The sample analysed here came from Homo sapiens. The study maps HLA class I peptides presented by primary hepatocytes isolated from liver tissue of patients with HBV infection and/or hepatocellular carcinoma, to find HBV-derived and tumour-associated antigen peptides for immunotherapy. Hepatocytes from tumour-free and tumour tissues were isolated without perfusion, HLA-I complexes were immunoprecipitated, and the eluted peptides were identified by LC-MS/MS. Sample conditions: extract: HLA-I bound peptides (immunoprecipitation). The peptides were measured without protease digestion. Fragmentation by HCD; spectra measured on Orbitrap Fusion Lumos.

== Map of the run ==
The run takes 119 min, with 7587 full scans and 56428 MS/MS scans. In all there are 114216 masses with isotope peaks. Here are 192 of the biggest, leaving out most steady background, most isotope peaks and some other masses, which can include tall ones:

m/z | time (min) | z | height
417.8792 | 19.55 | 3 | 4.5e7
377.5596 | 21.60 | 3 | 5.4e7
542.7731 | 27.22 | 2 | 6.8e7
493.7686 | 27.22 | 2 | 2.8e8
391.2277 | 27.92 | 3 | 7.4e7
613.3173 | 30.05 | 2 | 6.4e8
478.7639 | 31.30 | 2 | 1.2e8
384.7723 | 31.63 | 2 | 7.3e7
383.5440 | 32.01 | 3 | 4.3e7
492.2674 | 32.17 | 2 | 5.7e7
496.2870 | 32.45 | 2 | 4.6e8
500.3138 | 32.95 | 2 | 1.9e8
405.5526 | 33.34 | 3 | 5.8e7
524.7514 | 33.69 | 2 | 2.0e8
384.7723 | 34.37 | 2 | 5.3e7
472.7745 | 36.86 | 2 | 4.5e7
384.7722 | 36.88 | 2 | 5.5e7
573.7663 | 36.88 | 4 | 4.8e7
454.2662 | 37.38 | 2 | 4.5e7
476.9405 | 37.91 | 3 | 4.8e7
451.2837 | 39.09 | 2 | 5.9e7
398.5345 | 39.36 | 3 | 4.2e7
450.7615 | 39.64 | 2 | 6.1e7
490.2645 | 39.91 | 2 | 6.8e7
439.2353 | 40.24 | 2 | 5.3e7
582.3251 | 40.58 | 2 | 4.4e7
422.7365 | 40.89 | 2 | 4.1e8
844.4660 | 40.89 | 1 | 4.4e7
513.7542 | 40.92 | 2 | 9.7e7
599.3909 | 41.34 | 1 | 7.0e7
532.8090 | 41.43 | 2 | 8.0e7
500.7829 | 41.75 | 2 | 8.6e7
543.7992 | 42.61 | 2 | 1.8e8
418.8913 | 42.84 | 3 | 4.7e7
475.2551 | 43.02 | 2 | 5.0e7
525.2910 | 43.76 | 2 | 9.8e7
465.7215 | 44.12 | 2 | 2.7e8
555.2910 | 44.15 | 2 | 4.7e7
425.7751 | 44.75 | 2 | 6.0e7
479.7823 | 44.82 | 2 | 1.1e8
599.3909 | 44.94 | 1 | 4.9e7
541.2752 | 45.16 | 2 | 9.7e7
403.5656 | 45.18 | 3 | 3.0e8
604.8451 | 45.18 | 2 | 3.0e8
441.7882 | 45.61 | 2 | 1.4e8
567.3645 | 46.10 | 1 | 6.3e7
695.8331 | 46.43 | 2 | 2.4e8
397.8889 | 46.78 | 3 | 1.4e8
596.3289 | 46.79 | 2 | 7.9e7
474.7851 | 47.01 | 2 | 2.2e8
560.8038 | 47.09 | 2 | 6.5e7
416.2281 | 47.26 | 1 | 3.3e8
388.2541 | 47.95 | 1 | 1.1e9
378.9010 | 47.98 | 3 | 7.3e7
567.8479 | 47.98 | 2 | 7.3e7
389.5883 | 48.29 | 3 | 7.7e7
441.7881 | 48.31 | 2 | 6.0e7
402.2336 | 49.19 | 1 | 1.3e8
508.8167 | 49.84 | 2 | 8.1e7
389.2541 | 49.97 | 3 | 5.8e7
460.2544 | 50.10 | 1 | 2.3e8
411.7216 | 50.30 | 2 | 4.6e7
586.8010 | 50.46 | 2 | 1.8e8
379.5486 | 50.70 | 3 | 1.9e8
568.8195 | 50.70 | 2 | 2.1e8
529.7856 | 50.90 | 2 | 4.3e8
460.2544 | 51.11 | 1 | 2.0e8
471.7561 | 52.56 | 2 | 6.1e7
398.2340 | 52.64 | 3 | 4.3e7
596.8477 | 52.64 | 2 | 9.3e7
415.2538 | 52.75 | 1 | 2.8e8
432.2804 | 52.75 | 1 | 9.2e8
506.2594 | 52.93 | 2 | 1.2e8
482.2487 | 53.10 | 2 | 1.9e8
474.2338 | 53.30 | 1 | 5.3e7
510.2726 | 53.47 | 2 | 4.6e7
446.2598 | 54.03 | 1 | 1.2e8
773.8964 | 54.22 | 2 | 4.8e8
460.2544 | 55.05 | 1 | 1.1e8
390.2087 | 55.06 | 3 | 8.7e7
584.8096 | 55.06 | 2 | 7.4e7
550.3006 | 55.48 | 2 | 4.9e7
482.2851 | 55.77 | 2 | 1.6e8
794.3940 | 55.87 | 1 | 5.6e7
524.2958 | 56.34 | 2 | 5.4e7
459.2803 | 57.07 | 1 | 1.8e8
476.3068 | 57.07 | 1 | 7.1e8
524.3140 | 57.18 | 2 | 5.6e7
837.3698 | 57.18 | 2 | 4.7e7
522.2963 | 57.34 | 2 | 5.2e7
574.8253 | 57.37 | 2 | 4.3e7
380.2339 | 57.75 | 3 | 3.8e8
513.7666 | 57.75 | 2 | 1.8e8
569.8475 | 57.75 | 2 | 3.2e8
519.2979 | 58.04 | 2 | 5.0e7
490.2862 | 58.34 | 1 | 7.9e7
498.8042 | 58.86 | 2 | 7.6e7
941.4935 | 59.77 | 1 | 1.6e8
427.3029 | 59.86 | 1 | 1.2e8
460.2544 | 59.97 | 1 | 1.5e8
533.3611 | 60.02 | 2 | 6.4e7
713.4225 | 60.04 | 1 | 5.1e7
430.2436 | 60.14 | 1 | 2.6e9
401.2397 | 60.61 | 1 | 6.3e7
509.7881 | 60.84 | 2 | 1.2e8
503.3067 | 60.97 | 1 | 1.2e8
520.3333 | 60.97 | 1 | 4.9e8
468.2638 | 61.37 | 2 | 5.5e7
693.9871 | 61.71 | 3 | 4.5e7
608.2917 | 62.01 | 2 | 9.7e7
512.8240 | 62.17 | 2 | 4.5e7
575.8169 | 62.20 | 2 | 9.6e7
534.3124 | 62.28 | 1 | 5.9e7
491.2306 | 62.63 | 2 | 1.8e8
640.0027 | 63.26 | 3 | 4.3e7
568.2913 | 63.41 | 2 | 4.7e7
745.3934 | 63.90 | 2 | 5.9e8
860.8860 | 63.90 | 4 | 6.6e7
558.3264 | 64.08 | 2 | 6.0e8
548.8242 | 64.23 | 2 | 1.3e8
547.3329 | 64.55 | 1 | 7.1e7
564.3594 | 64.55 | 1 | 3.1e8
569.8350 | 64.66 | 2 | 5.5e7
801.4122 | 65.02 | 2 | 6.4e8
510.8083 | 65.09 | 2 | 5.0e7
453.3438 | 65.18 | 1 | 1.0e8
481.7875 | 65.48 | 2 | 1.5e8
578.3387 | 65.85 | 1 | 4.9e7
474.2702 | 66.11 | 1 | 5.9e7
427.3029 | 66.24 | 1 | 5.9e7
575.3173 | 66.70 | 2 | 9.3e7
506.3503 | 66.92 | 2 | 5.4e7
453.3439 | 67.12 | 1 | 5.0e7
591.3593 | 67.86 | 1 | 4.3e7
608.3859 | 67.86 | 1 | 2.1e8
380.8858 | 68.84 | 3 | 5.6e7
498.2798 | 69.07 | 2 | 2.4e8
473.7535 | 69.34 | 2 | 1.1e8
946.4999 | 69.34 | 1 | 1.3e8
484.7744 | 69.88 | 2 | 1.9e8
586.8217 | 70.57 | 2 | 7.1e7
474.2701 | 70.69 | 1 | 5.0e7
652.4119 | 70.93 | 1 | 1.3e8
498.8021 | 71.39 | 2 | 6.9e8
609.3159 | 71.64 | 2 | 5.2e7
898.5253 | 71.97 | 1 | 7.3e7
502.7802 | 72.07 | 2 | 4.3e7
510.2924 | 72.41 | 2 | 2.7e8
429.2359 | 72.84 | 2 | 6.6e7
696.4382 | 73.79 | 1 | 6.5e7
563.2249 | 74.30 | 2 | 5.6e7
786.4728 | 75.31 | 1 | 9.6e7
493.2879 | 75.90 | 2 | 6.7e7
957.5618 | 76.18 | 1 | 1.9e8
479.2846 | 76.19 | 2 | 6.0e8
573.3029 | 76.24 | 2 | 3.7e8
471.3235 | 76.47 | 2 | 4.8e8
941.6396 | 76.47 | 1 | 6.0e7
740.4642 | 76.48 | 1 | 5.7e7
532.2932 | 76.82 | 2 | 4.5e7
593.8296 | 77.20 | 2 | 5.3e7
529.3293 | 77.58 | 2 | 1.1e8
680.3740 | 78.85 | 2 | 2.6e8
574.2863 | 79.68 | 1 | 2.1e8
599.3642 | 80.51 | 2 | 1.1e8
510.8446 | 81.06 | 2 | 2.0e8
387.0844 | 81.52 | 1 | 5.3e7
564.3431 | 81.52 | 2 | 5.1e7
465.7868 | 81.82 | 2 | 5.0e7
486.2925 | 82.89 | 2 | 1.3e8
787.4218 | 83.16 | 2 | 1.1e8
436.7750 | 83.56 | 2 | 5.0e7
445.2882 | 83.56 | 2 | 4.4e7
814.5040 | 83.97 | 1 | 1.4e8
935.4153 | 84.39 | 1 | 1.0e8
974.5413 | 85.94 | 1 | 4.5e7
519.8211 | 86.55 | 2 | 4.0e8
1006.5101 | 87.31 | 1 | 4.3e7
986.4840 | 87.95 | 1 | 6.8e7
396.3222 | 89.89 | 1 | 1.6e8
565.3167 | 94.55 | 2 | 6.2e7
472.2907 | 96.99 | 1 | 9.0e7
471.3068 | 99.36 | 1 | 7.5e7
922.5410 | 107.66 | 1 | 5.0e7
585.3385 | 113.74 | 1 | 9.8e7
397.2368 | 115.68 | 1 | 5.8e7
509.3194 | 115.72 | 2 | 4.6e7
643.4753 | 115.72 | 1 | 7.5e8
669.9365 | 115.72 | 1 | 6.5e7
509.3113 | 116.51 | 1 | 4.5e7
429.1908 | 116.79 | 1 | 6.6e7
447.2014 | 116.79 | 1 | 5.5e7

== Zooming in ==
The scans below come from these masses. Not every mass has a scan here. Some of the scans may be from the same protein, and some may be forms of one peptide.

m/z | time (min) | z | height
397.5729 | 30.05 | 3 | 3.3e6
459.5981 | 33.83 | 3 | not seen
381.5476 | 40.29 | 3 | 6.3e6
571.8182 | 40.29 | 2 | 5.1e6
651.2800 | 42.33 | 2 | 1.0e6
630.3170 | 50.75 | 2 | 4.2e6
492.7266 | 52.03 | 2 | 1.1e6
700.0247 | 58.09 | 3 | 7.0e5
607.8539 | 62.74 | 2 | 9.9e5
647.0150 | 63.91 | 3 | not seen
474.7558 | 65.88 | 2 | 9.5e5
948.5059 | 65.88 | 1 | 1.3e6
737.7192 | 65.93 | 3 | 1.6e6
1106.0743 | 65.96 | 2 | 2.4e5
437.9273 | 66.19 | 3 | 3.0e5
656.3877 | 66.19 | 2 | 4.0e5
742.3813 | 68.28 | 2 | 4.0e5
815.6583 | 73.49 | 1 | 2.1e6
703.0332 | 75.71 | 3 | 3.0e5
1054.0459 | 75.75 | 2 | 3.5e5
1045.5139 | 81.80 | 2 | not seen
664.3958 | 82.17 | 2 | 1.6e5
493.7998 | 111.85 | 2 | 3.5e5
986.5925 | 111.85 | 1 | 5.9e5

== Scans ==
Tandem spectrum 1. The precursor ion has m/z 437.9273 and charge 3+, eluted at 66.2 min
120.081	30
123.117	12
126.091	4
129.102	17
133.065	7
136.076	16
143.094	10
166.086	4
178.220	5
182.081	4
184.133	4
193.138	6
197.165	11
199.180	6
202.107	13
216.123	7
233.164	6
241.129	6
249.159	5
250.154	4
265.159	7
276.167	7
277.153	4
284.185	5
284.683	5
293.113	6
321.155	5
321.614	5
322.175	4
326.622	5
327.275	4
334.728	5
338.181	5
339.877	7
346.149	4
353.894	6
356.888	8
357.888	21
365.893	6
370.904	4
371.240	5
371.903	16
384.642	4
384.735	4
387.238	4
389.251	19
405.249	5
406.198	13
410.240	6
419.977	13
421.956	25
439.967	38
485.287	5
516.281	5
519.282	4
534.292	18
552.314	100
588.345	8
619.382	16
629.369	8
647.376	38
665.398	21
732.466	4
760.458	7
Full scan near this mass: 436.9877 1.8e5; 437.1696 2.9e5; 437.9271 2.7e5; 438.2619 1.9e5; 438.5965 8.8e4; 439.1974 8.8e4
Match: KLYELIITRY [0.99]
Source protein: Calpain-1 catalytic subunit (CAPN1, P07384)
Explained peaks:
120.081	30	none
123.117	12	none
126.091	4	none
129.102	17	none
133.065	7	none
136.076	16	imm(Y)
143.094	10	none
166.086	4	none
178.220	5	none
182.081	4	y1
184.133	4	none
193.138	6	none
197.165	11	none
199.180	6	none
202.107	13	none
216.123	7	none
233.164	6	none
241.129	6	none
249.159	5	none
250.154	4	none
265.159	7	none
276.167	7	none
277.153	4	none
284.185	5	none
284.683	5	none
293.113	6	none
321.155	5	y2-NH3
321.614	5	none
322.175	4	none
326.622	5	none
327.275	4	none
334.728	5	none
338.181	5	y2
339.877	7	none
346.149	4	none
353.894	6	none
356.888	8	none
357.888	21	none
365.893	6	none
370.904	4	none
371.240	5	int. ITR
371.903	16	none
384.642	4	none
384.735	4	none
387.238	4	b3-H2O
389.251	19	none
405.249	5	b3
406.198	13	int. LYE
410.240	6	none
419.977	13	none
421.956	25	none
439.967	38	none
485.287	5	none
516.281	5	b4-H2O
519.282	4	int. LYEL
534.292	18	b4
552.314	100	y4
588.345	8	none
619.382	16	a5
629.369	8	b5-H2O
647.376	38	b5
665.398	21	y5
732.466	4	a6
760.458	7	b6

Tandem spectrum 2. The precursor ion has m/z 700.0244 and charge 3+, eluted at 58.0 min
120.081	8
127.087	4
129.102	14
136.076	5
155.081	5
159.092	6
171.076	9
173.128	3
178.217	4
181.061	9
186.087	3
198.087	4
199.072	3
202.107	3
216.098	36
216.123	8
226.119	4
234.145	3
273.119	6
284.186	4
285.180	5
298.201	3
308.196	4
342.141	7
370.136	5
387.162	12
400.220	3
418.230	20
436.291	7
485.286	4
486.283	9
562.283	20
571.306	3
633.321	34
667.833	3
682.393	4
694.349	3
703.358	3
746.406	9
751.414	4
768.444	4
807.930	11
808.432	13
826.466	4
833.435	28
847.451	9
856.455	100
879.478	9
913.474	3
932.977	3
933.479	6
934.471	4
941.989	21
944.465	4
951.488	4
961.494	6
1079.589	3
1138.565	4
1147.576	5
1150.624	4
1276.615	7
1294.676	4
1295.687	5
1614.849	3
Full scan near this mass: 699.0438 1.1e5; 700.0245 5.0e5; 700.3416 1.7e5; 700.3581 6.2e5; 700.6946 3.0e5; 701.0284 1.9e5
Match: SQGNPPLKEWQSLAGSPSSK [0.99]
Source protein: Peroxisomal bifunctional enzyme (EHHADH, Q08426)
Explained peaks:
120.081	8	none
127.087	4	none
129.102	14	y1-H2O
136.076	5	none
155.081	5	none
159.092	6	imm(W)
171.076	9	none
173.128	3	none
178.217	4	none
181.061	9	none
186.087	3	int. QG
198.087	4	b2-H2O
199.072	3	b2-NH3
202.107	3	none
216.098	36	b2
216.123	8	none
226.119	4	none
234.145	3	y2
273.119	6	b3
284.186	4	none
285.180	5	none
298.201	3	none
308.196	4	int. PPL
342.141	7	none
370.136	5	b4-NH3
387.162	12	b4
400.220	3	y4-H2O
418.230	20	y4
436.291	7	int. PPLK
485.286	4	none
486.283	9	none
562.283	20	y6
571.306	3	none
633.321	34	y7
667.833	3	b12-H2O(2+)
682.393	4	none
694.349	3	b7
703.358	3	none
746.406	9	y8
751.414	4	int. PPLKEW
768.444	4	none
807.930	11	y15(2+)
808.432	13	y15(2+)+i
826.466	4	none
833.435	28	y9
847.451	9	y16-H2O(2+)
856.455	100	y16(2+)
879.478	9	none
913.474	3	y17(2+)
932.977	3	none
933.479	6	b9-H2O
934.471	4	b9-NH3
941.989	21	y18(2+)
944.465	4	y10-NH3
951.488	4	b9
961.494	6	y10
1079.589	3	none
1138.565	4	none
1147.576	5	y11
1150.624	4	none
1276.615	7	y12
1294.676	4	none
1295.687	5	none
1614.849	3	y15

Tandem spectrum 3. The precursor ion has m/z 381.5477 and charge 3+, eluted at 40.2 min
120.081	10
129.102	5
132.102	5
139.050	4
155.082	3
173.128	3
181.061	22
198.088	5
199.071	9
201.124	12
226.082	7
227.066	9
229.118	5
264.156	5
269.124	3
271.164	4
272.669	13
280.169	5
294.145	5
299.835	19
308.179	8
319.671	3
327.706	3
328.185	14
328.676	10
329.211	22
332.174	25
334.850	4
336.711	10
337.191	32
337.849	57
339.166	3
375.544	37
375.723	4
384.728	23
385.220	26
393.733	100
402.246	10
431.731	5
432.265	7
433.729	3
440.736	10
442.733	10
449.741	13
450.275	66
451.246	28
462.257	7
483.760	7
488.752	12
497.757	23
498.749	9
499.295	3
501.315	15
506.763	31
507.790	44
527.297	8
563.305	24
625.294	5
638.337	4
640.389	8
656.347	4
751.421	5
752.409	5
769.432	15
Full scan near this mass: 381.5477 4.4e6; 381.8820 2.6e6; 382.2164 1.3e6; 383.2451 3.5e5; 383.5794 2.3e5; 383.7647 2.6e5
Match: QDLERVRNL [0.99]
Source protein: E3 ubiquitin-protein ligase Jade-2 (JADE2, Q9NQC1) (or a close relative)
Explained peaks:
120.081	10	none
129.102	5	none
132.102	5	y1
139.050	4	none
155.082	3	none
173.128	3	none
181.061	22	none
198.088	5	none
199.071	9	none
201.124	12	none
226.082	7	b2-H2O
227.066	9	b2-NH3
229.118	5	y2-NH3
264.156	5	none
269.124	3	none
271.164	4	none
272.669	13	none
280.169	5	none
294.145	5	none
299.835	19	none
308.179	8	none
319.671	3	none
327.706	3	none
328.185	14	none
328.676	10	none
329.211	22	y5(2+)
332.174	25	none
334.850	4	none
336.711	10	none
337.191	32	none
337.849	57	none
339.166	3	b3-H2O
375.544	37	precursor-H2O(3+)
375.723	4	none
384.728	23	y6-H2O(2+)
385.220	26	y3-NH3
393.733	100	y6(2+)
402.246	10	y3
431.731	5	none
432.265	7	none
433.729	3	none
440.736	10	b7-NH3(2+)
442.733	10	none
449.741	13	none
450.275	66	y7(2+)
451.246	28	none
462.257	7	none
483.760	7	none
488.752	12	none
497.757	23	b8-NH3(2+)
498.749	9	none
499.295	3	none
501.315	15	y4
506.763	31	none
507.790	44	y8(2+)
527.297	8	none
563.305	24	none
625.294	5	b5-NH3
638.337	4	none
640.389	8	y5-NH3
656.347	4	none
751.421	5	none
752.409	5	none
769.432	15	y6-NH3

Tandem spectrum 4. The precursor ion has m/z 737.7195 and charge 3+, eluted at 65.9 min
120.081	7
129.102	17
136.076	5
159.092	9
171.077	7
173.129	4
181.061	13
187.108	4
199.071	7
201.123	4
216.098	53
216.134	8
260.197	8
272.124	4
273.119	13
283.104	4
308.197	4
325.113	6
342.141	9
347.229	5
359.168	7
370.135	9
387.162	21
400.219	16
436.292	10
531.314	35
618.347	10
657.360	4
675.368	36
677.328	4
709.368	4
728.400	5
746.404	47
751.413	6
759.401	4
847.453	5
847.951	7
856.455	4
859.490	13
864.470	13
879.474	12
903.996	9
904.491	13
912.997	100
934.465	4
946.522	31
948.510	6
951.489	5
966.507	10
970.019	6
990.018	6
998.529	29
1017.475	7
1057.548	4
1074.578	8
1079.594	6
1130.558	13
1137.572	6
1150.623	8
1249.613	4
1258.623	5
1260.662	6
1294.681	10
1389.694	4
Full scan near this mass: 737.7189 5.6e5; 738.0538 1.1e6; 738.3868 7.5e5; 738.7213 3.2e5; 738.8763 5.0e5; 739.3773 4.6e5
Relative to scan 2, this peptide measures about 113.09 Da heavier. The peaks in common include scan 2's b2, b3, b4 and b9. Moved by the same mass: scan 2's y2 to 347.23 (y3 here), y4 to 531.31 (y5 here), y6 to 675.37 (y7 here), y7 to 746.40 (y8 here), y8 to 859.49 (y9 here).
Match: SQGNPPLKEWQSLAGSPSSKL [0.99]
Source protein: Peroxisomal bifunctional enzyme (EHHADH, Q08426)
Explained peaks:
120.081	7	none
129.102	17	none
136.076	5	none
159.092	9	imm(W)
171.077	7	none
173.129	4	int. SL-CO
181.061	13	none
187.108	4	none
199.071	7	b2-NH3
201.123	4	int. SL
216.098	53	b2
216.134	8	int. SK
260.197	8	y2
272.124	4	int. SPS
273.119	13	b3
283.104	4	none
308.197	4	int. PPL
325.113	6	none
342.141	9	none
347.229	5	y3
359.168	7	a4
370.135	9	b4-NH3
387.162	21	b4
400.219	16	int. QSLA
436.292	10	int. PPLK
531.314	35	y5
618.347	10	y6
657.360	4	y7-H2O
675.368	36	y7
677.328	4	b7-NH3
709.368	4	none
728.400	5	y8-H2O
746.404	47	y8
751.413	6	int. PPLKEW
759.401	4	y14(2+)
847.453	5	none
847.951	7	none
856.455	4	none
859.490	13	y9
864.470	13	y16(2+)
879.474	12	none
903.996	9	y17-H2O(2+)
904.491	13	y17-NH3(2+)
912.997	100	y17(2+)
934.465	4	b9-NH3
946.522	31	y10
948.510	6	none
951.489	5	b9
966.507	10	none
970.019	6	y18(2+)
990.018	6	y19-NH3(2+)
998.529	29	y19(2+)
1017.475	7	none
1057.548	4	y11-NH3
1074.578	8	y11
1079.594	6	none
1130.558	13	none
1137.572	6	b10
1150.623	8	none
1249.613	4	none
1258.623	5	none
1260.662	6	y12
1294.681	10	none
1389.694	4	y13

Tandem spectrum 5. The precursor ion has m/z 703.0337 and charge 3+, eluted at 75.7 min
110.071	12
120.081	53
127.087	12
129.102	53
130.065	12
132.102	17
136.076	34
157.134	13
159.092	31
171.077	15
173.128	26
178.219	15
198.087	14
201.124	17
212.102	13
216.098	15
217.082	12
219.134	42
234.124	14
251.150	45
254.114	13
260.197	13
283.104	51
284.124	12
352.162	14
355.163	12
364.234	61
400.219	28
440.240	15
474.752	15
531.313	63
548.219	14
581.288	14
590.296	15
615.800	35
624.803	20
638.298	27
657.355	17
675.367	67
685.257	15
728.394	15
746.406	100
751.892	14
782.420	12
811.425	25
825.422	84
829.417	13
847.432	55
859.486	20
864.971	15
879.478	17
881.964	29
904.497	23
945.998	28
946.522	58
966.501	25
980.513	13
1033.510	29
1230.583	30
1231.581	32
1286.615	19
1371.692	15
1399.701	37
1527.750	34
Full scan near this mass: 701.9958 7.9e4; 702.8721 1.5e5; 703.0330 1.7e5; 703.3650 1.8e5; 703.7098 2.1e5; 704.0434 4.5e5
Compared with scan 4, the neutral mass is about 104.06 Da lighter. Shared peaks include scan 4's y2, y5, y7, y8, y9 and y10. Moved by the same mass: that scan's b4 to 283.10 (b3 here), b9 to 847.43 (b8 here), b10 to 1033.51 (b9 here).
Match: [-17.0265]-QGNPPLKEWQSLAGSPSSKL [0.99]
Source protein: Peroxisomal bifunctional enzyme (EHHADH, Q08426)
Explained peaks:
110.071	12	none
120.081	53	none
127.087	12	none
129.102	53	none
130.065	12	none
132.102	17	y1
136.076	34	none
157.134	13	none
159.092	31	imm(W)
171.077	15	none
173.128	26	int. SL-CO
178.219	15	none
198.087	14	int. QS-H2O
201.124	17	int. SL
212.102	13	int. NP
216.098	15	int. QS
217.082	12	none
219.134	42	none
234.124	14	none
251.150	45	none
254.114	13	none
260.197	13	y2
283.104	51	b3
284.124	12	none
352.162	14	none
355.163	12	none
364.234	61	none
400.219	28	int. QSLA
440.240	15	none
474.752	15	none
531.313	63	y5
548.219	14	none
581.288	14	b10(2+)
590.296	15	b6
615.800	35	b11-H2O(2+)
624.803	20	b11(2+)
638.298	27	none
657.355	17	y7-H2O
675.367	67	y7
685.257	15	none
728.394	15	y8-H2O
746.406	100	y8
751.892	14	none
782.420	12	int. PLKEWQ
811.425	25	none
825.422	84	none
829.417	13	b8-H2O
847.432	55	b8
859.486	20	y9
864.971	15	none
879.478	17	none
881.964	29	none
904.497	23	none
945.998	28	none
946.522	58	y10
966.501	25	none
980.513	13	none
1033.510	29	b9
1230.583	30	b11-H2O
1231.581	32	b11-NH3
1286.615	19	none
1371.692	15	y13-H2O
1399.701	37	none
1527.750	34	none

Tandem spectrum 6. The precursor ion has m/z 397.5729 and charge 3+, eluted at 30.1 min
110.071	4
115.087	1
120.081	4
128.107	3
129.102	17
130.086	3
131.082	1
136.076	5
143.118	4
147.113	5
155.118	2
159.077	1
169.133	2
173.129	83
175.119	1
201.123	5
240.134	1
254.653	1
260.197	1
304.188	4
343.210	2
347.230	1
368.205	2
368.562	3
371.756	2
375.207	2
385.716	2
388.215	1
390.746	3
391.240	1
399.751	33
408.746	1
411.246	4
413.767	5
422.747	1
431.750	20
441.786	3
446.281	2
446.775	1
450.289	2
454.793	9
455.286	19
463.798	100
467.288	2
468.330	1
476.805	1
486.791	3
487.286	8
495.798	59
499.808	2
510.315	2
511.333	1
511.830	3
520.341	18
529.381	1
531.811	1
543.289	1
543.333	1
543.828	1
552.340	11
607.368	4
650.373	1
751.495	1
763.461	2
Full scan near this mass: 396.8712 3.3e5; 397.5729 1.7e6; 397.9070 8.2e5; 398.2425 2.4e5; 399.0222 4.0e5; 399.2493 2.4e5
Match: SLGTM[+15.9949]RRLLK [0.99]
Source protein: Fructosamine-3-kinase (FN3K, Q9H479)
Explained peaks:
110.071	4	none
115.087	1	none
120.081	4	none
128.107	3	none
129.102	17	y1-H2O
130.086	3	y1-NH3
131.082	1	none
136.076	5	none
143.118	4	none
147.113	5	y1
155.118	2	none
159.077	1	none
169.133	2	none
173.129	83	a2
175.119	1	none
201.123	5	b2
240.134	1	b3-H2O
254.653	1	none
260.197	1	y2
304.188	4	none
343.210	2	none
347.230	1	none
368.205	2	none
368.562	3	y9(3+)
371.756	2	none
375.207	2	none
385.716	2	none
388.215	1	none
390.746	3	none
391.240	1	none
399.751	33	none
408.746	1	none
411.246	4	none
413.767	5	none
422.747	1	none
431.750	20	none
441.786	3	none
446.281	2	none
446.775	1	none
450.289	2	none
454.793	9	none
455.286	19	none
463.798	100	y8-CH4SO(2+)
467.288	2	y7(2+)
468.330	1	none
476.805	1	none
486.791	3	y8-H2O(2+)
487.286	8	y8-NH3(2+)
495.798	59	y8(2+)
499.808	2	none
510.315	2	none
511.333	1	none
511.830	3	none
520.341	18	y9-CH4SO(2+)
529.381	1	y4
531.811	1	none
543.289	1	none
543.333	1	y9-H2O(2+)
543.828	1	y9-NH3(2+)
552.340	11	y9(2+)
607.368	4	none
650.373	1	none
751.495	1	none
763.461	2	none

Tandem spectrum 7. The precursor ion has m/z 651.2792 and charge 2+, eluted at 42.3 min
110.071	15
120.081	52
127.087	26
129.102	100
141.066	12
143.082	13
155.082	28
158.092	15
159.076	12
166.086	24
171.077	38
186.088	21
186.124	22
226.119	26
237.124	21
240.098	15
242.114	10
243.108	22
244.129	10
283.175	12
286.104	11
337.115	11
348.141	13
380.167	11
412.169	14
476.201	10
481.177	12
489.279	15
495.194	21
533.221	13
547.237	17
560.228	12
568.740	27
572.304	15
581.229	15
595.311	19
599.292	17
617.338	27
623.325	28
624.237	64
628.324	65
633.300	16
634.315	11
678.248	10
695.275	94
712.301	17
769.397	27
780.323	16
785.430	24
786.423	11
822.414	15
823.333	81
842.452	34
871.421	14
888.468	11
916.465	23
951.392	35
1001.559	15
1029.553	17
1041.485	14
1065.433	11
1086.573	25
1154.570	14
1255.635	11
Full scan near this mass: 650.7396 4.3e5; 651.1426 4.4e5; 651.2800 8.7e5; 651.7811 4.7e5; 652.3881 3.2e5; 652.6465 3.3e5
Match: DAATCFVDAGNAF [0.90]
Source protein: Alpha-soluble NSF attachment protein (NAPA, P54920)
Explained peaks:
110.071	15	none
120.081	52	imm(F)
127.087	26	none
129.102	100	none
141.066	12	none
143.082	13	none
155.082	28	none
158.092	15	none
159.076	12	a2
166.086	24	y1
171.077	38	none
186.088	21	none
186.124	22	none
226.119	26	none
237.124	21	y2
240.098	15	b3-H2O
242.114	10	none
243.108	22	none
244.129	10	none
283.175	12	none
286.104	11	none
337.115	11	none
348.141	13	none
380.167	11	none
412.169	14	none
476.201	10	none
481.177	12	none
489.279	15	none
495.194	21	none
533.221	13	none
547.237	17	none
560.228	12	none
568.740	27	none
572.304	15	none
581.229	15	none
595.311	19	none
599.292	17	none
617.338	27	none
623.325	28	none
624.237	64	none
628.324	65	none
633.300	16	none
634.315	11	none
678.248	10	none
695.275	94	none
712.301	17	none
769.397	27	none
780.323	16	none
785.430	24	none
786.423	11	none
822.414	15	none
823.333	81	b8
842.452	34	none
871.421	14	none
888.468	11	none
916.465	23	none
951.392	35	b10
1001.559	15	none
1029.553	17	none
1041.485	14	none
1065.433	11	b11
1086.573	25	none
1154.570	14	none
1255.635	11	none

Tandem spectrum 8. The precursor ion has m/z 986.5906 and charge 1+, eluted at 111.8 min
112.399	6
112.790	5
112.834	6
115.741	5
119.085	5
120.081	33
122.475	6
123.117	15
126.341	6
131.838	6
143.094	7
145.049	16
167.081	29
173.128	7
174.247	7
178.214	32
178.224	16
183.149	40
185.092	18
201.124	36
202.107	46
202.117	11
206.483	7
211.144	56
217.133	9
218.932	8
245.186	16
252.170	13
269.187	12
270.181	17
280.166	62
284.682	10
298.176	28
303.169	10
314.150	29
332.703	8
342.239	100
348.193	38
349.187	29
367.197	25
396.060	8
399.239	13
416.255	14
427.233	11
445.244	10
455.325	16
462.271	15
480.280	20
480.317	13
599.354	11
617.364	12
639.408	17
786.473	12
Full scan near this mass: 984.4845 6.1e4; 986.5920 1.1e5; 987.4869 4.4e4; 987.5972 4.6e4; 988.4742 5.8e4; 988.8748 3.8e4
Match: SLFPSLPLL [0.99]
Source protein: Mannose-binding protein C (MBL2, P11226)
Explained peaks:
112.399	6	none
112.790	5	none
112.834	6	none
115.741	5	none
119.085	5	none
120.081	33	imm(F)
122.475	6	none
123.117	15	none
126.341	6	none
131.838	6	none
143.094	7	none
145.049	16	none
167.081	29	none
173.128	7	a2
174.247	7	none
178.214	32	none
178.224	16	none
183.149	40	none
185.092	18	none
201.124	36	b2
202.107	46	none
202.117	11	none
206.483	7	none
211.144	56	none
217.133	9	none
218.932	8	none
245.186	16	y2
252.170	13	none
269.187	12	none
270.181	17	none
280.166	62	int. PSL-H2O
284.682	10	none
298.176	28	int. PSL
303.169	10	none
314.150	29	none
332.703	8	none
342.239	100	y3
348.193	38	b3
349.187	29	none
367.197	25	none
396.060	8	none
399.239	13	none
416.255	14	none
427.233	11	b4-H2O
445.244	10	b4
455.325	16	y4
462.271	15	none
480.280	20	none
480.317	13	none
599.354	11	none
617.364	12	none
639.408	17	y6
786.473	12	y7

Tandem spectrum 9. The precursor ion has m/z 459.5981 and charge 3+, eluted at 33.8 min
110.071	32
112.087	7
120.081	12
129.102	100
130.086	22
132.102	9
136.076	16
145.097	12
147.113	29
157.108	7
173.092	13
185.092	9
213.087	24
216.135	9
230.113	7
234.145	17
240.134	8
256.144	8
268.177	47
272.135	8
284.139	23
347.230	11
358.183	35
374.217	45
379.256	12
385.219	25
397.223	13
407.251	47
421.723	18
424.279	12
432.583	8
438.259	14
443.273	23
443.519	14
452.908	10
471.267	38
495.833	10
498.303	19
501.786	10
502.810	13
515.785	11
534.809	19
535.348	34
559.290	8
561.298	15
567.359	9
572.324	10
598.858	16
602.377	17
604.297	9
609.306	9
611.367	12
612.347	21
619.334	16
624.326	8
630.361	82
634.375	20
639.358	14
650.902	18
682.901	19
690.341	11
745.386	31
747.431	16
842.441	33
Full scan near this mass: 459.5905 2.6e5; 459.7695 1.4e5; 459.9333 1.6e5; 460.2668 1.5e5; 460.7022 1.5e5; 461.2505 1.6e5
Match: RIHKPDPWLSK [0.99]
Source protein: Peroxisomal bifunctional enzyme (EHHADH, Q08426)
Explained peaks:
110.071	32	imm(H)
112.087	7	imm(R-NH3)
120.081	12	none
129.102	100	y1-H2O
130.086	22	y1-NH3
132.102	9	none
136.076	16	none
145.097	12	none
147.113	29	y1
157.108	7	none
173.092	13	none
185.092	9	int. PD-CO
213.087	24	int. PD
216.135	9	y2-H2O
230.113	7	none
234.145	17	y2
240.134	8	none
256.144	8	int. PW-CO
268.177	47	b4(2+)
272.135	8	none
284.139	23	int. PW
347.230	11	y3
358.183	35	none
374.217	45	b6(2+)
379.256	12	a3
385.219	25	none
397.223	13	int. PWL
407.251	47	b3
421.723	18	y7(2+)
424.279	12	none
432.583	8	none
438.259	14	none
443.273	23	none
443.519	14	none
452.908	10	none
471.267	38	none
495.833	10	none
498.303	19	none
501.786	10	none
502.810	13	none
515.785	11	b8(2+)
534.809	19	none
535.348	34	b4
559.290	8	none
561.298	15	none
567.359	9	none
572.324	10	b9(2+)
598.858	16	none
602.377	17	none
604.297	9	none
609.306	9	int. PDPWL
611.367	12	none
612.347	21	y5-H2O
619.334	16	none
624.326	8	none
630.361	82	y5
634.375	20	none
639.358	14	none
650.902	18	none
682.901	19	none
690.341	11	none
745.386	31	y6
747.431	16	b6
842.441	33	y7

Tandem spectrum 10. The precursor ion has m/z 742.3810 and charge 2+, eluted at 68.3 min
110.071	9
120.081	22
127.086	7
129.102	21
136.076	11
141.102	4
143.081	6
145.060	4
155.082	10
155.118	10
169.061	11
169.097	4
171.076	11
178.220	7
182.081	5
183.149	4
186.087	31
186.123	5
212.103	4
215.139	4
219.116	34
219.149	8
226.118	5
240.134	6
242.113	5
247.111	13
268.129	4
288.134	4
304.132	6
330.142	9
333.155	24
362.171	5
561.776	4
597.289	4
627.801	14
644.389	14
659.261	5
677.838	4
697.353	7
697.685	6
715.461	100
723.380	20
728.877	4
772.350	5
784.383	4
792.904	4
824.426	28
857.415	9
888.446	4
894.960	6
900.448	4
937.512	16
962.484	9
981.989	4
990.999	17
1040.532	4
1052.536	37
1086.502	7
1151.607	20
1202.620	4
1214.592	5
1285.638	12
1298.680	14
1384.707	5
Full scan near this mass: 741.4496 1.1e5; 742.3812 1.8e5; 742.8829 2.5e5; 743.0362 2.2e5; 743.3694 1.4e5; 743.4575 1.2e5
Match: GQFVDLTGNRLTY [0.99]
Source protein: Mannose-binding protein C (MBL2, P11226)
Explained peaks:
110.071	9	none
120.081	22	imm(F)
127.086	7	none
129.102	21	none
136.076	11	imm(Y)
141.102	4	none
143.081	6	none
145.060	4	none
155.082	10	none
155.118	10	none
169.061	11	b2-NH3
169.097	4	none
171.076	11	none
178.220	7	none
182.081	5	y1
183.149	4	none
186.087	31	b2
186.123	5	none
212.103	4	none
215.139	4	none
219.116	34	none
219.149	8	none
226.118	5	none
240.134	6	none
242.113	5	none
247.111	13	none
268.129	4	none
288.134	4	none
304.132	6	none
330.142	9	none
333.155	24	b3
362.171	5	int. FVD
561.776	4	none
597.289	4	none
627.801	14	none
644.389	14	none
659.261	5	none
677.838	4	none
697.353	7	none
697.685	6	none
715.461	100	none
723.380	20	y6
728.877	4	none
772.350	5	none
784.383	4	none
792.904	4	none
824.426	28	y7
857.415	9	none
888.446	4	none
894.960	6	none
900.448	4	none
937.512	16	y8
962.484	9	none
981.989	4	none
990.999	17	none
1040.532	4	none
1052.536	37	y9
1086.502	7	none
1151.607	20	y10
1202.620	4	none
1214.592	5	none
1285.638	12	none
1298.680	14	y11
1384.707	5	none

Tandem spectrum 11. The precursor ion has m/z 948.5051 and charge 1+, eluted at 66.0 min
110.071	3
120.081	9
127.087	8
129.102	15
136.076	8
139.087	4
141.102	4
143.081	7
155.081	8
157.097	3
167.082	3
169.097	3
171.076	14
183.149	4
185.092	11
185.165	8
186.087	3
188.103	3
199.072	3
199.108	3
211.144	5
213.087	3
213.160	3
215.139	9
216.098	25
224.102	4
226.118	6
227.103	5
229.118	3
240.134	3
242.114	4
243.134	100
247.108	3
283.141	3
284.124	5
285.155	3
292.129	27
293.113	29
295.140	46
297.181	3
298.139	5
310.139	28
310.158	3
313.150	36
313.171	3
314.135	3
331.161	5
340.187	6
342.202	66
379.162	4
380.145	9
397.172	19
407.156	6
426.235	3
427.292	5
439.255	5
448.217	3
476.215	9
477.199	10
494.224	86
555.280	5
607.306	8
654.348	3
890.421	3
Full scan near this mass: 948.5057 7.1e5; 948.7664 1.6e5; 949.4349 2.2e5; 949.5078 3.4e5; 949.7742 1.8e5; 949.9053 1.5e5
Match: LEVIPSQY [0.95]
Source protein: Peroxisomal bifunctional enzyme (EHHADH, Q08426)
Explained peaks:
110.071	3	none
120.081	9	none
127.087	8	none
129.102	15	none
136.076	8	imm(Y)
139.087	4	none
141.102	4	none
143.081	7	none
155.081	8	none
157.097	3	int. PS-CO
167.082	3	int. PS-H2O
169.097	3	none
171.076	14	none
183.149	4	int. IP-CO
185.092	11	int. PS
185.165	8	int. VI-CO
186.087	3	none
188.103	3	int. SQ-CO
199.072	3	none
199.108	3	none
211.144	5	int. IP
213.087	3	none
213.160	3	int. VI
215.139	9	a2
216.098	25	int. SQ
224.102	4	none
226.118	6	none
227.103	5	none
229.118	3	int. EV
240.134	3	none
242.114	4	none
243.134	100	b2
247.108	3	none
283.141	3	none
284.124	5	none
285.155	3	none
292.129	27	y2-H2O
293.113	29	none
295.140	46	int. PSQ-H2O
297.181	3	none
298.139	5	none
310.139	28	y2
310.158	3	none
313.150	36	int. PSQ
313.171	3	none
314.135	3	none
331.161	5	none
340.187	6	none
342.202	66	b3
379.162	4	y3-H2O
380.145	9	none
397.172	19	y3
407.156	6	none
426.235	3	int. IPSQ
427.292	5	none
439.255	5	int. EVIP
448.217	3	none
476.215	9	y4-H2O
477.199	10	y4-NH3
494.224	86	y4
555.280	5	none
607.306	8	y5
654.348	3	none
890.421	3	none

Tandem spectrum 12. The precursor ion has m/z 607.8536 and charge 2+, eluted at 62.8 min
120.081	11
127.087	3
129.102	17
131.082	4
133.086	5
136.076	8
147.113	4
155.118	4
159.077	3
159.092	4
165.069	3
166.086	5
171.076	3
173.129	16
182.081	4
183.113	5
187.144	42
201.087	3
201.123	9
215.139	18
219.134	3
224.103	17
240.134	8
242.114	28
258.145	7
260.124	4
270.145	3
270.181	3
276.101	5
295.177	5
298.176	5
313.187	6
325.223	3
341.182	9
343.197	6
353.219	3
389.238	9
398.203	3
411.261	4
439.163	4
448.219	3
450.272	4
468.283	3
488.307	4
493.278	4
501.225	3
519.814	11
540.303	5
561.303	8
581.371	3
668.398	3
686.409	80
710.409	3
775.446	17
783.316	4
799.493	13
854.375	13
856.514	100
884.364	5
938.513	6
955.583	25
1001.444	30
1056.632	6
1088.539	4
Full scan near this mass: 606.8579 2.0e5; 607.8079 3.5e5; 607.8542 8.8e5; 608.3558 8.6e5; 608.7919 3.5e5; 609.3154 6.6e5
Match: ASTVGLPTVLEK [0.99]
Source protein: Peroxisomal bifunctional enzyme (EHHADH, Q08426)
Explained peaks:
120.081	11	none
127.087	3	none
129.102	17	y1-H2O
131.082	4	a2
133.086	5	none
136.076	8	none
147.113	4	y1
155.118	4	none
159.077	3	b2
159.092	4	none
165.069	3	none
166.086	5	none
171.076	3	none
173.129	16	int. TV-CO
182.081	4	none
183.113	5	int. TV-H2O
187.144	42	none
201.087	3	none
201.123	9	int. TV
215.139	18	none
219.134	3	none
224.103	17	none
240.134	8	none
242.114	28	b3-H2O
258.145	7	y2-H2O
260.124	4	b3
270.145	3	none
270.181	3	int. VGL
276.101	5	none
295.177	5	none
298.176	5	int. PTV
313.187	6	none
325.223	3	none
341.182	9	b4-H2O
343.197	6	none
353.219	3	none
389.238	9	y3
398.203	3	b5-H2O
411.261	4	int. LPTV
439.163	4	none
448.219	3	none
450.272	4	none
468.283	3	none
488.307	4	y4
493.278	4	none
501.225	3	none
519.814	11	y10-H2O(2+)
540.303	5	int. PTVLE
561.303	8	none
581.371	3	none
668.398	3	y6-H2O
686.409	80	y6
710.409	3	none
775.446	17	none
783.316	4	none
799.493	13	y7
854.375	13	none
856.514	100	y8
884.364	5	none
938.513	6	none
955.583	25	y9
1001.444	30	none
1056.632	6	y10
1088.539	4	none

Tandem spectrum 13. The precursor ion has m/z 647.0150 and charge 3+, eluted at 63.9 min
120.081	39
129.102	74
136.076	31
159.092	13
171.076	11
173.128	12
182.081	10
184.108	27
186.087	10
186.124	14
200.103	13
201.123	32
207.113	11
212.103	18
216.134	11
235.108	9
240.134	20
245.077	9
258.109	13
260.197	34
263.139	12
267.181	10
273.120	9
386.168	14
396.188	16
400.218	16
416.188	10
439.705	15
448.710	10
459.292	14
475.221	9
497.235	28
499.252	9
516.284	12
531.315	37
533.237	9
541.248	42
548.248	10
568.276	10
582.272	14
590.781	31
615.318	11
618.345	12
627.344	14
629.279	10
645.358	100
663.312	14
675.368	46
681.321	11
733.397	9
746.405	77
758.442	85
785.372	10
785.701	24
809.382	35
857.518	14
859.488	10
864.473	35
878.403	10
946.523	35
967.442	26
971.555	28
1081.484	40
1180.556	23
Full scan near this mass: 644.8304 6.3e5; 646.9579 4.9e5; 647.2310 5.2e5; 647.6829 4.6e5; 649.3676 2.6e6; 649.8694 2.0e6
Against scan 4, the neutral mass is about 272.11 Da lighter. Recurring here: that scan's y2, y5, y6, y7, y8, y9, y10 and y16(2+).
Match: NPPLKEWQSLAGSPSSKL [0.90]
Source protein: Peroxisomal bifunctional enzyme (EHHADH, Q08426)
Explained peaks:
120.081	39	none
129.102	74	none
136.076	31	none
159.092	13	imm(W)
171.076	11	none
173.128	12	none
182.081	10	none
184.108	27	a2
186.087	10	none
186.124	14	none
200.103	13	none
201.123	32	none
207.113	11	none
212.103	18	b2
216.134	11	none
235.108	9	none
240.134	20	none
245.077	9	none
258.109	13	none
260.197	34	y2
263.139	12	none
267.181	10	none
273.120	9	none
386.168	14	none
396.188	16	none
400.218	16	int. QSLA
416.188	10	none
439.705	15	none
448.710	10	none
459.292	14	none
475.221	9	none
497.235	28	none
499.252	9	none
516.284	12	none
531.315	37	y5
533.237	9	none
541.248	42	none
548.248	10	none
568.276	10	none
582.272	14	none
590.781	31	none
615.318	11	none
618.345	12	y6
627.344	14	none
629.279	10	none
645.358	100	none
663.312	14	none
675.368	46	y7
681.321	11	none
733.397	9	none
746.405	77	y8
758.442	85	none
785.372	10	none
785.701	24	none
809.382	35	none
857.518	14	none
859.488	10	y9
864.473	35	y16(2+)
878.403	10	none
946.523	35	y10
967.442	26	none
971.555	28	none
1081.484	40	none
1180.556	23	none

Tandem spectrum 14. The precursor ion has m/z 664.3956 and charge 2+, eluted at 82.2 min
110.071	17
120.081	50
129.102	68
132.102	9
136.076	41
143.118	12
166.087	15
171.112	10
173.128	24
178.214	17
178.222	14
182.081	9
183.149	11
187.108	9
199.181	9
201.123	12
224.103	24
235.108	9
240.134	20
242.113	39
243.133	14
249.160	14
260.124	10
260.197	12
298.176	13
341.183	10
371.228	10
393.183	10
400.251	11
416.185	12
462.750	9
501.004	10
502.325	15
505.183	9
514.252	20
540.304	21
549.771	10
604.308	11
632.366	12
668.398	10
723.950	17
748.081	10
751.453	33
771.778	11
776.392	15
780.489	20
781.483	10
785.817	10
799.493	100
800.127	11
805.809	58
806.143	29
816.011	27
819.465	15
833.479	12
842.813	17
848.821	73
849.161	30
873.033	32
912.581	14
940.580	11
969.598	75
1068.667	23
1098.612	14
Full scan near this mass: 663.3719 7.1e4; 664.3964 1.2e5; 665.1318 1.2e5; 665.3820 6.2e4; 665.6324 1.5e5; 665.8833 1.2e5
Against scan 12, this peptide measures about 113.08 Da heavier. Recurring here: that scan's b3. Shifted by that mass: that scan's y1 to 260.20 (y2 here), y3 to 502.33 (y4 here), y6 to 799.49 (y7 here), y7 to 912.58 (y8 here), y8 to 969.60 (y9 here).
Match: ASTVGLPTVLEKL [0.99]
Source protein: Peroxisomal bifunctional enzyme (EHHADH, Q08426)
Explained peaks:
110.071	17	none
120.081	50	none
129.102	68	none
132.102	9	y1
136.076	41	none
143.118	12	none
166.087	15	none
171.112	10	none
173.128	24	none
178.214	17	none
178.222	14	none
182.081	9	none
183.149	11	none
187.108	9	none
199.181	9	none
201.123	12	none
224.103	24	none
235.108	9	none
240.134	20	none
242.113	39	b3-H2O
243.133	14	none
249.160	14	none
260.124	10	b3
260.197	12	y2
298.176	13	int. PTV
341.183	10	b4-H2O
371.228	10	y3-H2O
393.183	10	none
400.251	11	y7(2+)
416.185	12	none
462.750	9	none
501.004	10	none
502.325	15	y4
505.183	9	none
514.252	20	none
540.304	21	int. PTVLE
549.771	10	none
604.308	11	none
632.366	12	none
668.398	10	int. PTVLEK
723.950	17	none
748.081	10	none
751.453	33	none
771.778	11	none
776.392	15	none
780.489	20	none
781.483	10	y7-H2O
785.817	10	none
799.493	100	y7
800.127	11	none
805.809	58	none
806.143	29	none
816.011	27	none
819.465	15	none
833.479	12	none
842.813	17	none
848.821	73	none
849.161	30	none
873.033	32	none
912.581	14	y8
940.580	11	none
969.598	75	y9
1068.667	23	y10
1098.612	14	none

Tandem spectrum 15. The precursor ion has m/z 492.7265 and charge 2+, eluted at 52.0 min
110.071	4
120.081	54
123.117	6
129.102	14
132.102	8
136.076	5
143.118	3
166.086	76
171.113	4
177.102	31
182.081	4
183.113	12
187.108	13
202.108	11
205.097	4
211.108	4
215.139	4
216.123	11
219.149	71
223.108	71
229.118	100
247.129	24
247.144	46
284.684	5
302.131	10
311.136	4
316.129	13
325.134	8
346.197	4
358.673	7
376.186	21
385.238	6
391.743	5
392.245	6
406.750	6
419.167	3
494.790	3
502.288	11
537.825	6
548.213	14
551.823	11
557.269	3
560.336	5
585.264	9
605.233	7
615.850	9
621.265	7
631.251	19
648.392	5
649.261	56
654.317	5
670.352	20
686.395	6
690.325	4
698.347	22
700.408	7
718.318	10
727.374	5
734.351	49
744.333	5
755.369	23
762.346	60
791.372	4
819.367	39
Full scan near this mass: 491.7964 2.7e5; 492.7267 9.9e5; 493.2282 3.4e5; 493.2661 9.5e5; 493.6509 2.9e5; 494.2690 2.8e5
Match: RDM[+15.9949]ETIGF [0.99]
Source protein: Calpain-1 catalytic subunit (CAPN1, P07384)
Explained peaks:
110.071	4	none
120.081	54	imm(F)
123.117	6	none
129.102	14	none
132.102	8	none
136.076	5	none
143.118	3	none
166.086	76	y1
171.113	4	none
177.102	31	none
182.081	4	none
183.113	12	none
187.108	13	none
202.108	11	none
205.097	4	y2-H2O
211.108	4	none
215.139	4	none
216.123	11	none
219.149	71	none
223.108	71	y2
229.118	100	none
247.129	24	none
247.144	46	none
284.684	5	none
302.131	10	none
311.136	4	none
316.129	13	b5-H2O(2+)
325.134	8	b5(2+)
346.197	4	none
358.673	7	none
376.186	21	none
385.238	6	none
391.743	5	none
392.245	6	none
406.750	6	none
419.167	3	b3
494.790	3	none
502.288	11	none
537.825	6	none
548.213	14	b4
551.823	11	none
557.269	3	none
560.336	5	none
585.264	9	b5-CH4SO
605.233	7	none
615.850	9	none
621.265	7	a5
631.251	19	b5-H2O
648.392	5	none
649.261	56	b5
654.317	5	none
670.352	20	none
686.395	6	none
690.325	4	none
698.347	22	b6-CH4SO
700.408	7	none
718.318	10	none
727.374	5	none
734.351	49	a6
744.333	5	b6-H2O
755.369	23	b7-CH4SO
762.346	60	b6
791.372	4	a7
819.367	39	b7

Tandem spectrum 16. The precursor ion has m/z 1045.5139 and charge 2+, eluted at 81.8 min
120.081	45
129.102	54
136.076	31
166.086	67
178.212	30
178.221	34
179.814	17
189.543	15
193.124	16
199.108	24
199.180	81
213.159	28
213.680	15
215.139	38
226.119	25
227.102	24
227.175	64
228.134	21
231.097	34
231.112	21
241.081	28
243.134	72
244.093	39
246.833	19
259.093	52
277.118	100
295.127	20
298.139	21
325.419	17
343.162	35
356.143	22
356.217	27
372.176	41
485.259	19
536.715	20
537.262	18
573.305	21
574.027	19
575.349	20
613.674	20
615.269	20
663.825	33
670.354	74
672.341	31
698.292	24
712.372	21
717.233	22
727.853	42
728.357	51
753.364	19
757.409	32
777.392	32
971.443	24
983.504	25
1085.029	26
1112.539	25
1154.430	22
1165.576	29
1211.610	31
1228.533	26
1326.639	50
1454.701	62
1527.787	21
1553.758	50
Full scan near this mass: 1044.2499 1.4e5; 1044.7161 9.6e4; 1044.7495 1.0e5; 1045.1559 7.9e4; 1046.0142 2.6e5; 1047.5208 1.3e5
Match: LLEEGSKPEEVDQVLEEF [0.99]
Source protein: Peroxisomal bifunctional enzyme (EHHADH, Q08426)
Explained peaks:
120.081	45	imm(F)
129.102	54	none
136.076	31	none
166.086	67	y1
178.212	30	none
178.221	34	none
179.814	17	none
189.543	15	none
193.124	16	none
199.108	24	none
199.180	81	a2
213.159	28	none
213.680	15	none
215.139	38	none
226.119	25	none
227.102	24	none
227.175	64	b2
228.134	21	none
231.097	34	none
231.112	21	none
241.081	28	none
243.134	72	none
244.093	39	none
246.833	19	none
259.093	52	none
277.118	100	y2-H2O
295.127	20	y2
298.139	21	none
325.419	17	none
343.162	35	int. VDQ
356.143	22	int. PEE
356.217	27	b3
372.176	41	int. LEE
485.259	19	b4
536.715	20	none
537.262	18	y4
573.305	21	none
574.027	19	none
575.349	20	none
613.674	20	none
615.269	20	none
663.825	33	b12(2+)
670.354	74	none
672.341	31	none
698.292	24	none
712.372	21	none
717.233	22	none
727.853	42	b13(2+)
728.357	51	b13(2+)+i
753.364	19	none
757.409	32	b7
777.392	32	b14(2+)
971.443	24	none
983.504	25	b9
1085.029	26	none
1112.539	25	b10
1154.430	22	none
1165.576	29	none
1211.610	31	b11
1228.533	26	none
1326.639	50	b12
1454.701	62	b13
1527.787	21	none
1553.758	50	b14

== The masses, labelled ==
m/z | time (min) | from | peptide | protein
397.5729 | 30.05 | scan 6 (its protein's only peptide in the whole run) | SLGTM[+15.9949]RRLLK | FN3K (rests on one peptide)
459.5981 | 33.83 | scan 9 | RIHKPDPWLSK | EHHADH
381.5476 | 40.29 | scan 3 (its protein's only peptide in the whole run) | QDLERVRNL | JADE2 (or a close relative) (rests on one peptide)
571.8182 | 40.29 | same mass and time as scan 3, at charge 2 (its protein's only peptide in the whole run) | QDLERVRNL | JADE2 (or a close relative) (rests on one peptide)
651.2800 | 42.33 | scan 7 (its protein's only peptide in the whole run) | DAATCFVDAGNAF | NAPA (rests on one peptide)
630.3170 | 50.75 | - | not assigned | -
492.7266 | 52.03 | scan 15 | RDM[+15.9949]ETIGF | CAPN1
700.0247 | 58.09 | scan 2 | SQGNPPLKEWQSLAGSPSSK | EHHADH
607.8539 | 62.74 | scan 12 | ASTVGLPTVLEK | EHHADH
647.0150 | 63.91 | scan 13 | NPPLKEWQSLAGSPSSKL | EHHADH
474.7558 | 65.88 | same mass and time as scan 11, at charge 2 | LEVIPSQY | EHHADH
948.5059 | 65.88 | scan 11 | LEVIPSQY | EHHADH
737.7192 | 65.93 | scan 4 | SQGNPPLKEWQSLAGSPSSKL | EHHADH
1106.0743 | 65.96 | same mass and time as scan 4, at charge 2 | SQGNPPLKEWQSLAGSPSSKL | EHHADH
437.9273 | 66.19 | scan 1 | KLYELIITRY | CAPN1
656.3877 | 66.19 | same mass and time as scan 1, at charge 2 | KLYELIITRY | CAPN1
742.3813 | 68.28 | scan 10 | GQFVDLTGNRLTY | MBL2
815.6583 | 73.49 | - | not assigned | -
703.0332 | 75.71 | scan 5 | [-17.0265]-QGNPPLKEWQSLAGSPSSKL | EHHADH
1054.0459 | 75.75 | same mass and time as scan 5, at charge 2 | [-17.0265]-QGNPPLKEWQSLAGSPSSKL | EHHADH
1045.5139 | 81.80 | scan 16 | LLEEGSKPEEVDQVLEEF | EHHADH
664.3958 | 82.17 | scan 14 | ASTVGLPTVLEKL | EHHADH
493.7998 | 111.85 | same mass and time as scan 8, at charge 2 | SLFPSLPLL | MBL2
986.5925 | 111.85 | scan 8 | SLFPSLPLL | MBL2

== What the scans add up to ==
- Scans 1 and 15: 2 peptides of Calpain-1 catalytic subunit (CAPN1, P07384). These scans cover residues 436-443 and 654-663 of its 714 residues.
- Scans 2, 4, 5, 9, 11, 12, 13, 14 and 16: 9 peptides of Peroxisomal bifunctional enzyme (EHHADH, Q08426). These scans cover residues 443-450, 495-512, 588-598, 667-679 and 703-723 of its 723 residues.
- Scans 8 and 10: 2 peptides of Mannose-binding protein C (MBL2, P11226). These scans cover residues 2-10 and 193-205 of its 248 residues.